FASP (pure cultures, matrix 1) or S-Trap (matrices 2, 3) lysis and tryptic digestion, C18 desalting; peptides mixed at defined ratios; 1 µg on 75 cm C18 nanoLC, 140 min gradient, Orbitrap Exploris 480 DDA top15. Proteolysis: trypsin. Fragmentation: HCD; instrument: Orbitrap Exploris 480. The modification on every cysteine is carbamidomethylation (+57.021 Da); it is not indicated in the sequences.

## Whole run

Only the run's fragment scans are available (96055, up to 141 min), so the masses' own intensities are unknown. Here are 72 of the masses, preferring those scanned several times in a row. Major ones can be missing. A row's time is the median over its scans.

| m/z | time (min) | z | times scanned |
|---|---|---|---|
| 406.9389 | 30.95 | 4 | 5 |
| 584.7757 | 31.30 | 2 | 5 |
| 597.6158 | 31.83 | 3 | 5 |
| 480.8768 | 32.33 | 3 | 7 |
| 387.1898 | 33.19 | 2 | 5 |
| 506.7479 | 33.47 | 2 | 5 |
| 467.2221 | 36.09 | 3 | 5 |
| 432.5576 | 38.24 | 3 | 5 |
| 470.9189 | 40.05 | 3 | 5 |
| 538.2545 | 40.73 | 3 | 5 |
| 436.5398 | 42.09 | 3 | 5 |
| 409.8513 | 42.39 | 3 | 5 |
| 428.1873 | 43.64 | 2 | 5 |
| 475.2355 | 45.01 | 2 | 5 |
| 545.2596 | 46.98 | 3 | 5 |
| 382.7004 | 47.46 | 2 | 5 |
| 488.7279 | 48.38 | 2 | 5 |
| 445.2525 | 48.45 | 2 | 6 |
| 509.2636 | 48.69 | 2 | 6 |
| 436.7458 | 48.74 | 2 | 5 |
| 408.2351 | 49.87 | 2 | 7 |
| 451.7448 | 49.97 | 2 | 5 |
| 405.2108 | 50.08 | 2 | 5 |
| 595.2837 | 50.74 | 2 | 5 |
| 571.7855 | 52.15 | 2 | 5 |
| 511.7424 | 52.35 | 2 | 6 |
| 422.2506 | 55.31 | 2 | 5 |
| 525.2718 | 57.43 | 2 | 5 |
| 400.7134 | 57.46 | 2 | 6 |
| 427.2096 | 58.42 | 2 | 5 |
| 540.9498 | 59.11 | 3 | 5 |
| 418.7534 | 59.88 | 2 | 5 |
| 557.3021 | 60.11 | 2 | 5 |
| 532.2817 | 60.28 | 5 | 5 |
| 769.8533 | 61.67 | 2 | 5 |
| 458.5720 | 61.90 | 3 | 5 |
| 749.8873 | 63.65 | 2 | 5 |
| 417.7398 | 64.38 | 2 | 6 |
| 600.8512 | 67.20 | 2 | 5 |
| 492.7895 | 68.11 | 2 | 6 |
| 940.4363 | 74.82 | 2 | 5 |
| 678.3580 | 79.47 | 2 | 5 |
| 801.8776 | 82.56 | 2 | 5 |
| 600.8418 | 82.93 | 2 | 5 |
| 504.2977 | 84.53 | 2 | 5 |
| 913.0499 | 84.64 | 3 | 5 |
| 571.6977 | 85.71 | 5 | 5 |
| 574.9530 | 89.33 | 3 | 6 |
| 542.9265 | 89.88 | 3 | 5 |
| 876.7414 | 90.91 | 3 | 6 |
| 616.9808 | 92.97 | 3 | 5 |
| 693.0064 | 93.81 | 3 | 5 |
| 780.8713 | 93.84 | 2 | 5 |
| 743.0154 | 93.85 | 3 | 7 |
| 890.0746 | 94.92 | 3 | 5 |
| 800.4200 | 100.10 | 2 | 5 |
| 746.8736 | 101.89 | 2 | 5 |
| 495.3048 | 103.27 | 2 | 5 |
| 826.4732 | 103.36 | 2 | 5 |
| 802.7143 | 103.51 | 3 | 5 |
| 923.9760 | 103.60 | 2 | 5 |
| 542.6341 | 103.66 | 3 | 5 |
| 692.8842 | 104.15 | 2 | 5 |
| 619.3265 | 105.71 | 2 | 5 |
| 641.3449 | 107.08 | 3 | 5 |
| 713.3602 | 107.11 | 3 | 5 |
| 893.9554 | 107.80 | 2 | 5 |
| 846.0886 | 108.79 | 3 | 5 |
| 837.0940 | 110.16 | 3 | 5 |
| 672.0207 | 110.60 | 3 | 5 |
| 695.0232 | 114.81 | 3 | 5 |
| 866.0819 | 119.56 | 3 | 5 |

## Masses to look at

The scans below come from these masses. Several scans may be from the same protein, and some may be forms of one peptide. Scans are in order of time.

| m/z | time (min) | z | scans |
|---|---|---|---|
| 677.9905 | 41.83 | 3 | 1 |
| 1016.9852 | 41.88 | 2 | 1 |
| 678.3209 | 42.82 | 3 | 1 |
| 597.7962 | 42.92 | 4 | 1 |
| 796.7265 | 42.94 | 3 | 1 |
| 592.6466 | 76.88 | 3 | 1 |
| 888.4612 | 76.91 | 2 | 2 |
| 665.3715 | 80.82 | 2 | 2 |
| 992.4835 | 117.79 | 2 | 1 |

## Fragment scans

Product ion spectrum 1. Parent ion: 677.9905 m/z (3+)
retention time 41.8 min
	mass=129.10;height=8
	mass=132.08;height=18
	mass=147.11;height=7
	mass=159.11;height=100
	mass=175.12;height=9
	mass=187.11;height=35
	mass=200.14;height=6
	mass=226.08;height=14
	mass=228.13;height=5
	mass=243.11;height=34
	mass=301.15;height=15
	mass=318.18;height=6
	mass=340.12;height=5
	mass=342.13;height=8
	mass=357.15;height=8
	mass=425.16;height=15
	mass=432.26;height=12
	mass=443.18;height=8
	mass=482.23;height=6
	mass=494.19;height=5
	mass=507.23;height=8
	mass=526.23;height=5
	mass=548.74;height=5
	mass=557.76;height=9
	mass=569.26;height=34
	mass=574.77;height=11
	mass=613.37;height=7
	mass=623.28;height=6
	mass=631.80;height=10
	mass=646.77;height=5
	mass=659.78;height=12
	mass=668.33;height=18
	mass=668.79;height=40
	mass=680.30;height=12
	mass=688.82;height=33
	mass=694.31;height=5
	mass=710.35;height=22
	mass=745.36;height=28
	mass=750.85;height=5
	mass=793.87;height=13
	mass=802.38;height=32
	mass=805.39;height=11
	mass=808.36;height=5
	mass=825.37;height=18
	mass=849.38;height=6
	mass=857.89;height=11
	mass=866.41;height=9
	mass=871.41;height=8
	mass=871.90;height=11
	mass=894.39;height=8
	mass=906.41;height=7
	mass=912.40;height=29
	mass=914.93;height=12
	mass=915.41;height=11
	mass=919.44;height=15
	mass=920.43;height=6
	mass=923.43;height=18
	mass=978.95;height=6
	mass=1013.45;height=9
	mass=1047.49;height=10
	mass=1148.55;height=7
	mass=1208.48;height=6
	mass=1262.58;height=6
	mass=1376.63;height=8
Peptide: SVNQNLNNTQNHVSSGYR
Conf.: 99%
Assignments: [(159.11, "a2+"), (175.12, "y1+"), (187.11, "b2+"), (200.14, "NL-CO internal"), (228.13, "NL internal"), (243.11, "NQ internal"), (301.15, "b3+"), (357.15, "NQN internal"), (482.23, "y4+"), (526.23, "b5-NH3+"), (569.26, "y5+"), (574.77, "y10++"), (623.28, "y11-NH3++"), (631.80, "y11++"), (668.33, "y6+"), (680.30, "y12-NH3++"), (688.82, "y12++"), (745.36, "y13++"), (793.87, "y14-NH3++"), (802.38, "y14++"), (805.39, "y7+"), (857.89, "y15-NH3++"), (866.41, "y15++"), (914.93, "y16-NH3++"), (919.44, "y8+"), (920.43, "b17-H2O++"), (923.43, "y16++"), (1047.49, "y9+"), (1148.55, "y10+"), (1262.58, "y11+"), (1376.63, "y12+")]

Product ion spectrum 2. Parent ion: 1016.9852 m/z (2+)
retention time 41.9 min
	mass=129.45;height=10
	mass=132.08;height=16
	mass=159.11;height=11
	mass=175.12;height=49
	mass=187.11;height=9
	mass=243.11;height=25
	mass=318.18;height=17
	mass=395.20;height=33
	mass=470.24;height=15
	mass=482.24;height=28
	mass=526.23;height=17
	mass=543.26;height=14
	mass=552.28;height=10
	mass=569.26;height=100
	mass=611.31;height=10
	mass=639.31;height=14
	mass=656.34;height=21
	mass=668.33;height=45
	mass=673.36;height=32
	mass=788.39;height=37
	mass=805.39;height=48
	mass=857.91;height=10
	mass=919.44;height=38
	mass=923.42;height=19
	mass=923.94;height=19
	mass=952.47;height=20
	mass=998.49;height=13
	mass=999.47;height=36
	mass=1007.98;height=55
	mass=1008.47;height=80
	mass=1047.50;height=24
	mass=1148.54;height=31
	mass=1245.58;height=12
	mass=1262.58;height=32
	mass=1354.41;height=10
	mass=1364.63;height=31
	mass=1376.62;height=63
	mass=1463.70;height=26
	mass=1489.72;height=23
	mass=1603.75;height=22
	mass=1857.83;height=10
Peptide: SVNQNLNNTQNHVSSGYR selected as M+1
Conf.: 99%
Assignments: [(159.11, "a2+"), (175.12, "y1+"), (187.11, "b2+"), (243.11, "NQ internal"), (395.20, "y3+"), (470.24, "NQNL internal"), (482.24, "y4+"), (526.23, "b5-NH3+"), (543.26, "b5+"), (569.26, "y5+"), (639.31, "b6-NH3+"), (656.34, "b6+"), (668.33, "y6+"), (805.39, "y7+"), (857.91, "y15-NH3++"), (919.44, "y8+"), (923.42, "y16++"), (1007.98, "p-NH3++"), (1047.50, "y9+"), (1148.54, "y10+"), (1245.58, "y11-NH3+"), (1262.58, "y11+"), (1364.63, "b12+"), (1376.62, "y12+"), (1463.70, "b13+"), (1489.72, "y13+"), (1603.75, "y14+"), (1857.83, "b17+")]

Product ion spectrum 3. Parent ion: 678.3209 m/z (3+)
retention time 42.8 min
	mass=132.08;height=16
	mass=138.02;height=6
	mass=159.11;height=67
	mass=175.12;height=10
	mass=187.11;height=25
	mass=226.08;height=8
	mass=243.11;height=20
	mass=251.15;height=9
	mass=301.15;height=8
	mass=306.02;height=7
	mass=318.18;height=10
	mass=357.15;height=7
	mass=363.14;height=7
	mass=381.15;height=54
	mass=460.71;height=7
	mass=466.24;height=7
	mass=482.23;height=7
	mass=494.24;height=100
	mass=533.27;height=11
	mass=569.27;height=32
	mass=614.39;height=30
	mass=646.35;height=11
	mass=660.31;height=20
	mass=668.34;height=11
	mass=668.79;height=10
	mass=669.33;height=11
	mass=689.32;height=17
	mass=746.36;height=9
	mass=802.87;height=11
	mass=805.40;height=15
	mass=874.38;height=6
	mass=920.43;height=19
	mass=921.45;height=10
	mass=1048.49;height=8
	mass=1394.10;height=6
Relative to scan 1, the neutral mass is about 0.99 Da heavier. The peaks in common include scan 1's b2+, b3+, y1+, y4+, y5+, y6+ and y7+. Moved by the same mass, divided by the ion's charge: scan 1's y8+ to 920.43, y9+ to 1048.49, y12++ to 689.32, y14++ to 802.87.
Peptide: SVNQNLNNTQN(deam)HVSSGYR
Conf.: 98%
Assignments: [(159.11, "a2+"), (175.12, "y1+"), (187.11, "b2+"), (301.15, "b3+"), (357.15, "NQN internal"), (381.15, "QN(deam)H internal"), (460.71, "y8++"), (482.23, "y4+"), (569.27, "y5+"), (668.34, "y6+"), (689.32, "y12++"), (802.87, "y14++"), (805.40, "y7+"), (920.43, "y8+"), (1048.49, "y9+")]

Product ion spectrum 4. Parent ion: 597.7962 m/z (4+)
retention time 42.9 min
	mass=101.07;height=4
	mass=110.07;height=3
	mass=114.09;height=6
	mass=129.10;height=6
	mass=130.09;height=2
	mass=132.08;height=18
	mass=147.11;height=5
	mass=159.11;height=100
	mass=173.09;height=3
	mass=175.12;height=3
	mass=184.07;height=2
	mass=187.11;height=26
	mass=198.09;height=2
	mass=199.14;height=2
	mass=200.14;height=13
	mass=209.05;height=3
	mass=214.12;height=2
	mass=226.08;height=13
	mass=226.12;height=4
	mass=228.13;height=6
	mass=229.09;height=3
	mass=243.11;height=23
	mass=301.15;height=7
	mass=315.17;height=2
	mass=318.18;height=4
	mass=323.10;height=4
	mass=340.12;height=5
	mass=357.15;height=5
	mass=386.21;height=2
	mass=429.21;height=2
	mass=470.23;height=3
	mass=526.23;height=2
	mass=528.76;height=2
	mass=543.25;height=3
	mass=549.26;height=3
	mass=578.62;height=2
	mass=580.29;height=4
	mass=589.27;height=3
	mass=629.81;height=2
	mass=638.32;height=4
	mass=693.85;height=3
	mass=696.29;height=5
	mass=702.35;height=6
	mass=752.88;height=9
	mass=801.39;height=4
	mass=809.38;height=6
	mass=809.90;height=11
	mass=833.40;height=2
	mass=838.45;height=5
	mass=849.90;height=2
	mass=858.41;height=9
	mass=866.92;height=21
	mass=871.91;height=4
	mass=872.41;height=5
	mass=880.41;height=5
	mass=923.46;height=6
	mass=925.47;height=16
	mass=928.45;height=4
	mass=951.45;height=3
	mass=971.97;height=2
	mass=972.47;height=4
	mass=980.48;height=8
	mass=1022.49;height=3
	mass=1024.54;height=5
Relative to scan 1, this peptide measures about 356.21 Da heavier. Recurring here: that scan's b2+ and b3+. Shifted by that mass, divided by the ion's charge: that scan's y4+ to 838.45 (y7+ here), y5+ to 925.47 (y8+ here), y6+ to 1024.54 (y9+ here), y10++ to 752.88 (y13++ here), y11++ to 809.90 (y14++ here).
Peptide: SVNQNLNNTQNHVSSGYRVEK
Conf.: 99%
Assignments: [(101.07, "imm. Q"), (110.07, "imm. H"), (129.10, "y1-H2O+"), (130.09, "y1-NH3+"), (147.11, "y1+"), (159.11, "a2+"), (187.11, "b2+"), (200.14, "NL-CO internal"), (214.12, "VN internal"), (228.13, "NL internal"), (229.09, "NN internal"), (243.11, "NQ internal"), (301.15, "b3+"), (357.15, "NQN internal"), (429.21, "b4+"), (470.23, "NQNL internal"), (526.23, "b5-NH3+"), (543.25, "b5+"), (629.81, "y11-NH3++"), (638.32, "y11++"), (693.85, "y12-NH3++"), (702.35, "y12++"), (752.88, "y13++"), (801.39, "y14-NH3++"), (809.90, "y14++"), (838.45, "y7+"), (858.41, "y15-NH3++"), (866.92, "y15++"), (923.46, "y16++"), (925.47, "y8+"), (971.97, "y17-NH3++"), (972.47, "y17-NH3++ isotope"), (980.48, "y17++"), (1024.54, "y9+")]

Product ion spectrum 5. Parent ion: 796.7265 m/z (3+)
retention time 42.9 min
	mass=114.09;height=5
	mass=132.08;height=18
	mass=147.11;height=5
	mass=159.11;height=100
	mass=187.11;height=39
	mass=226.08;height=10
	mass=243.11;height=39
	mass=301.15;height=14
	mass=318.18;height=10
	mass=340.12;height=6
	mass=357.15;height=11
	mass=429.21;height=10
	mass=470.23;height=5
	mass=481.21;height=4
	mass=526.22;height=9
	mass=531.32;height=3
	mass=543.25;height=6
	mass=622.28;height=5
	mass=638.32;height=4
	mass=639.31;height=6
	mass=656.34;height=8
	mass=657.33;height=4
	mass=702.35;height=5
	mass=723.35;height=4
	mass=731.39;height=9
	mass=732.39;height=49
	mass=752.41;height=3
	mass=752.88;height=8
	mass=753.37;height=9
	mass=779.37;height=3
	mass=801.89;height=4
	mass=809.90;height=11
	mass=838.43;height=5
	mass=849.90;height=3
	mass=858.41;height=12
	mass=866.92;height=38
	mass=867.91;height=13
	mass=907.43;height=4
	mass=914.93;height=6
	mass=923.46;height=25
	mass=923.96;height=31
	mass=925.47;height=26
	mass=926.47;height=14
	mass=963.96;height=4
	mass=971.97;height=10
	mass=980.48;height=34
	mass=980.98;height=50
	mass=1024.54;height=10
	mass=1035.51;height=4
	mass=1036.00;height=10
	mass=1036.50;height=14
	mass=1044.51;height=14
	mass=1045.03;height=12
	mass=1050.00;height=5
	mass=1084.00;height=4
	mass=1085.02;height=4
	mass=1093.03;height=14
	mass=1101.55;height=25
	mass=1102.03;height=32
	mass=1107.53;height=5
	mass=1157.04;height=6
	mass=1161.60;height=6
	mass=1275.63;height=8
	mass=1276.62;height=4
Same neutral mass as scan 4, at another charge and at about the same time. Recurring here: that scan's y9+, y11++, y12++, y13++, y14++, y15++, y16++ and y17++.
Peptide: SVNQNLNNTQNHVSSGYRVEK
Conf.: 99%
Assignments: [(147.11, "y1+"), (159.11, "a2+"), (187.11, "b2+"), (243.11, "NQ internal"), (301.15, "b3+"), (357.15, "NQN internal"), (429.21, "b4+"), (470.23, "NQNL internal"), (526.22, "b5-NH3+"), (531.32, "y4+"), (543.25, "b5+"), (638.32, "y11++"), (639.31, "b6-NH3+"), (656.34, "b6+"), (702.35, "y12++"), (723.35, "b13-H2O++"), (752.88, "y13++"), (753.37, "y13++ isotope"), (809.90, "y14++"), (838.43, "y7+"), (858.41, "y15-NH3++"), (866.92, "y15++"), (914.93, "y16-NH3++"), (923.46, "y16++"), (923.96, "y16++ isotope"), (925.47, "y8+"), (971.97, "y17-NH3++"), (980.48, "y17++"), (980.98, "y17++ isotope"), (1024.54, "y9+"), (1035.51, "y18-H2O++"), (1036.00, "y18-NH3++"), (1036.50, "y18-NH3++ isotope"), (1044.51, "y18++"), (1093.03, "y19-NH3++"), (1101.55, "y19++"), (1161.60, "y10+"), (1275.63, "y11+")]

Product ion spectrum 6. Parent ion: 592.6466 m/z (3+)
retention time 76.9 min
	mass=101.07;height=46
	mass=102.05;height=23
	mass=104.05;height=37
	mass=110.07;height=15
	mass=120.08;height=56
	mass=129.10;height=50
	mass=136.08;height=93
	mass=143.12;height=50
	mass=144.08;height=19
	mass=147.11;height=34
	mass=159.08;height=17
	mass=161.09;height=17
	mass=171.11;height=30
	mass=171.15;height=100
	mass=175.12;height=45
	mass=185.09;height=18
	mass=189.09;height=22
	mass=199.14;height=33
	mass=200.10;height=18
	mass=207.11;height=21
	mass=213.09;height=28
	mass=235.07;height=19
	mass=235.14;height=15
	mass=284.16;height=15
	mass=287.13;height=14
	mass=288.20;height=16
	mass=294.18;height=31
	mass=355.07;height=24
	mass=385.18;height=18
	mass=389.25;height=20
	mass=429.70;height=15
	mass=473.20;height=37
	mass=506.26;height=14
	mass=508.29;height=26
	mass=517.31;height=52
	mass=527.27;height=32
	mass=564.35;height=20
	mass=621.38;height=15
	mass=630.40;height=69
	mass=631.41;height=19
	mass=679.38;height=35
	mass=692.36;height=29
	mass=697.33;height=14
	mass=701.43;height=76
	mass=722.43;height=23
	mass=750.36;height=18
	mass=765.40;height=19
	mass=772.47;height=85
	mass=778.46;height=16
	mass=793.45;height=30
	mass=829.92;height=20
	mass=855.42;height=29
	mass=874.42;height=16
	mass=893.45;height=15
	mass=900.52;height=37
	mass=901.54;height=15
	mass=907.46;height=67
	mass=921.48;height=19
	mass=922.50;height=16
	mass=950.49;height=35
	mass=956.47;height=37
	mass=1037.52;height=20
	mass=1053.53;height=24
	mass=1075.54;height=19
Peptide: TSINTNSSAQAALQTLR
Conf.: 99%
Assignments: [(101.07, "imm. Q"), (161.09, "a2+"), (175.12, "y1+"), (189.09, "b2+"), (284.16, "b3-H2O+"), (287.13, "SAQ internal"), (288.20, "y2+"), (389.25, "y3+"), (517.31, "y4+"), (630.40, "y5+"), (701.43, "y6+"), (772.47, "y7+"), (900.52, "y8+")]
Looks chimeric with: MPTYVSPDFK, charge 2, m/z 592.79; its peaks: y1+ 147.11, y2+ 294.18, y4+ 506.26, y6+ 692.36, y7+ 855.42, y8+ 956.47, y9+ 1053.53

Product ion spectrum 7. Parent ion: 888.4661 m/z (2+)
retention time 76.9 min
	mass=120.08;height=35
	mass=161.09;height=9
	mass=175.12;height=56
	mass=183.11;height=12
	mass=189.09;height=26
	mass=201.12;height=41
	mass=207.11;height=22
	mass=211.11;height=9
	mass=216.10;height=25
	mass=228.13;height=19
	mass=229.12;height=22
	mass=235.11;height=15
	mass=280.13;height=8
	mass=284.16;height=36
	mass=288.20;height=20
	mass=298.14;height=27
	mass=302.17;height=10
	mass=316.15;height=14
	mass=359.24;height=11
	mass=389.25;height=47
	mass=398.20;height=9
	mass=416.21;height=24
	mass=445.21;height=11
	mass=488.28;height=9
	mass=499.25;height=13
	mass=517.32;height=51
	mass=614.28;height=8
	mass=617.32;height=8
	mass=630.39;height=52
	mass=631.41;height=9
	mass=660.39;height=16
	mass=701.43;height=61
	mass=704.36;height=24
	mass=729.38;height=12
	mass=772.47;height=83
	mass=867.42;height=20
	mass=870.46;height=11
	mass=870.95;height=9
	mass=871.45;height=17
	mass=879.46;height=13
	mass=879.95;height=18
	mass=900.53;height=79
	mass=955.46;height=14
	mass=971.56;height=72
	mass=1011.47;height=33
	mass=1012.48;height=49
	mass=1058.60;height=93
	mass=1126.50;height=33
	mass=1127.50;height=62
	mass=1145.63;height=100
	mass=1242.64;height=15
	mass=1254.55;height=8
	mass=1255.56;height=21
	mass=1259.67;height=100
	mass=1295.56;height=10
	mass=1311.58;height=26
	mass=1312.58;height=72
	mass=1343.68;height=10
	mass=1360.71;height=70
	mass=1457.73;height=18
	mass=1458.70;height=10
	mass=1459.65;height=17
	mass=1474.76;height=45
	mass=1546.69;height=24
The same neutral mass as scan 6, at another charge and at about the same time. Shared peaks include that scan's b2+, y1+, y2+, y3+, y5+, y6+, y7+ and y8+.
Peptide: TSINTNSSAQAALQTLR
Conf.: 99%
Assignments: [(161.09, "a2+"), (175.12, "y1+"), (183.11, "SI-H2O internal"), (189.09, "b2+"), (201.12, "SI internal"), (216.10, "NT internal"), (228.13, "IN internal"), (284.16, "b3-H2O+"), (288.20, "y2+"), (302.17, "b3+"), (389.25, "y3+"), (398.20, "b4-H2O+"), (416.21, "b4+"), (499.25, "b5-H2O+"), (614.28, "b6-NH3+"), (630.39, "y5+"), (701.43, "y6+"), (772.47, "y7+"), (879.46, "p-H2O++"), (879.95, "p-NH3++"), (900.53, "y8+"), (971.56, "y9+"), (1058.60, "y10+"), (1145.63, "y11+"), (1242.64, "y12-NH3+"), (1259.67, "y12+"), (1343.68, "y13-NH3+"), (1360.71, "y13+"), (1457.73, "y14-NH3+"), (1474.76, "y14+")]
Looks chimeric with: EVSFGQDGSYSEEAIR, charge 2, m/z 887.40; its peaks: b2+ 229.12, b3+ 316.15, y3+ 359.24, y4+ 488.28, y5+ 617.32, y6+ 704.36, y7+ 867.42, y9+ 1011.47, y10+ 1126.50, y12+ 1311.58

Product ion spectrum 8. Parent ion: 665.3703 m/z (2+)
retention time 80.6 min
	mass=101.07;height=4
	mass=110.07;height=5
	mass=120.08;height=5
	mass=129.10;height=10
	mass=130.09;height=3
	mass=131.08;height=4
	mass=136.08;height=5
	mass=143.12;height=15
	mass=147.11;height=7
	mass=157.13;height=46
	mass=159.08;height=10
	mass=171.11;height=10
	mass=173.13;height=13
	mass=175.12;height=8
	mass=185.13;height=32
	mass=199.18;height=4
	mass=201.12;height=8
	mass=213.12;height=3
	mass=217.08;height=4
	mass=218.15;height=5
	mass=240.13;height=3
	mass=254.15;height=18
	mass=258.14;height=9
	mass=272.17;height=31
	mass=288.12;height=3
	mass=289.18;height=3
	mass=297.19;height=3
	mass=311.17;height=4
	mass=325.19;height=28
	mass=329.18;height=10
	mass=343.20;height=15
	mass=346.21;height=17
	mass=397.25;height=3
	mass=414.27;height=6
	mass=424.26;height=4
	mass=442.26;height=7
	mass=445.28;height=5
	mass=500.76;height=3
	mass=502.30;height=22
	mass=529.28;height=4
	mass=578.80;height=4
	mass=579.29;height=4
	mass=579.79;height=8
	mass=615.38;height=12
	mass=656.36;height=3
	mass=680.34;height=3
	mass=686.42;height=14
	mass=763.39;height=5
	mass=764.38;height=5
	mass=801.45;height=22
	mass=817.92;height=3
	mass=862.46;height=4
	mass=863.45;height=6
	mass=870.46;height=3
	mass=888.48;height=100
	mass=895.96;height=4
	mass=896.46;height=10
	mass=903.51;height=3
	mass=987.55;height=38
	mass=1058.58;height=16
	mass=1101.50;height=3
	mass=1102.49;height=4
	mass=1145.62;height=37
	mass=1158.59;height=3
Peptide: ALSAVSDALGVGAAK
Conf.: 99%
Assignments: [(129.10, "y1-H2O+"), (130.09, "y1-NH3+"), (131.08, "SA-CO internal"), (143.12, "AV-CO internal"), (147.11, "y1+"), (157.13, "a2+"), (159.08, "SA internal"), (171.11, "AV internal"), (185.13, "b2+"), (201.12, "y2-NH3+"), (218.15, "y2+"), (240.13, "SAV-H2O internal"), (254.15, "b3-H2O+"), (258.14, "SAV internal"), (289.18, "y3+"), (325.19, "b4-H2O+"), (329.18, "y4-NH3+"), (343.20, "b4+"), (346.21, "y4+"), (414.27, "a5+"), (424.26, "b5-H2O+"), (442.26, "b5+"), (445.28, "y5+"), (502.30, "y6+"), (615.38, "y7+"), (686.42, "y8+"), (801.45, "y9+"), (870.46, "y10-H2O+"), (888.48, "y10+"), (987.55, "y11+"), (1058.58, "y12+"), (1145.62, "y13+")]

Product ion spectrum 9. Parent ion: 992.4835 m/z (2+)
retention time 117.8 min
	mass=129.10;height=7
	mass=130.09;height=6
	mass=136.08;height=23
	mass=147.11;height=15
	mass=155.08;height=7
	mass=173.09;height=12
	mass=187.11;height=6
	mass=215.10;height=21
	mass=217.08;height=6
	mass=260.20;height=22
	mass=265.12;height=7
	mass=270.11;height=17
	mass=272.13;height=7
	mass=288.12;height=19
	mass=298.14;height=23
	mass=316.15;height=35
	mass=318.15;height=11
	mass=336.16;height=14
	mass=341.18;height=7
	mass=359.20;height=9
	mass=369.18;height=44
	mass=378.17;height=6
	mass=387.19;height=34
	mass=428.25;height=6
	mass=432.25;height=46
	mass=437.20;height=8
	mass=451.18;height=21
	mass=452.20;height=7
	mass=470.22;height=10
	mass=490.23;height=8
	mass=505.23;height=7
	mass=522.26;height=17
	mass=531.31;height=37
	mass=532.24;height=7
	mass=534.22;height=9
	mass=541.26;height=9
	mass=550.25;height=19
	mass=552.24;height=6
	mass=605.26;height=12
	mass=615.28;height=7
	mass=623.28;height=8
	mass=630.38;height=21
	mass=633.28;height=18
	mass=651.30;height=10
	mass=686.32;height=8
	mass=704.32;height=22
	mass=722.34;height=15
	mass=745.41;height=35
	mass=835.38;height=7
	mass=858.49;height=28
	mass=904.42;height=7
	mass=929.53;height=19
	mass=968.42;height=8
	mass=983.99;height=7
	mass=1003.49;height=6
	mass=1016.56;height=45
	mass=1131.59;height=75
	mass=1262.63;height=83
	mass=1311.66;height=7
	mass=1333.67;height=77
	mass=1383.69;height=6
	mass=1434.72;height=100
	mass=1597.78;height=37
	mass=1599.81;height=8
Peptide: VDTAYTAMDSAIDVVGDIK
Conf.: 99%
Assignments: [(129.10, "y1-H2O+"), (130.09, "y1-NH3+"), (136.08, "imm. Y"), (147.11, "y1+"), (155.08, "TA-H2O internal"), (173.09, "TA internal"), (187.11, "a2+"), (215.10, "b2+"), (217.08, "DT internal"), (260.20, "y2+"), (265.12, "YT internal"), (270.11, "DTA-H2O internal"), (272.13, "VGD internal"), (288.12, "DTA internal"), (298.14, "b3-H2O+"), (316.15, "b3+"), (318.15, "TAY-H2O internal"), (336.16, "TAY internal"), (359.20, "a4+"), (369.18, "b4-H2O+"), (387.19, "b4+"), (432.25, "y4+"), (437.20, "TAYT internal"), (451.18, "DTAY internal"), (522.26, "a5+"), (531.31, "y5+"), (532.24, "b5-H2O+"), (550.25, "b5+"), (630.38, "y6+"), (633.28, "b6-H2O+"), (651.30, "b6+"), (704.32, "b7-H2O+"), (722.34, "b7+"), (745.41, "y7+"), (858.49, "y8+"), (929.53, "y9+"), (1016.56, "y10+"), (1131.59, "y11+"), (1262.63, "y12+"), (1333.67, "y13+"), (1434.72, "y14+"), (1597.78, "y15+")]

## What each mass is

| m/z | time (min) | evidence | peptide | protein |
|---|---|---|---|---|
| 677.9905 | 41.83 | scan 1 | SVNQNLNNTQNHVSSGYR | flaA |
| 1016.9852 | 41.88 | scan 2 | SVNQNLNNTQNHVSSGYR selected as M+1 | flaA |
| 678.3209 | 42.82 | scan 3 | SVNQNLNNTQN(deam)HVSSGYR | flaA |
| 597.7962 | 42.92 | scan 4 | SVNQNLNNTQNHVSSGYRVEK | flaA |
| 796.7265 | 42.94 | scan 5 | SVNQNLNNTQNHVSSGYRVEK | flaA |
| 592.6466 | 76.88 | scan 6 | TSINTNSSAQAALQTLR | flaA |
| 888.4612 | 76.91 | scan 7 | TSINTNSSAQAALQTLR | flaA |
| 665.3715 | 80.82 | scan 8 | ALSAVSDALGVGAAK | flaA |
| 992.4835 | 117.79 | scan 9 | VDTAYTAMDSAIDVVGDIK | flaA |

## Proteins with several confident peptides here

- Scans 1, 2, 3, 4, 5, 6, 7, 8 and 9: 5 peptides of Flagellin (flaA, Q1MLE1, Rhizobium johnstonii). These scans cover residues 2-39 and 59-92 of its 301 residues.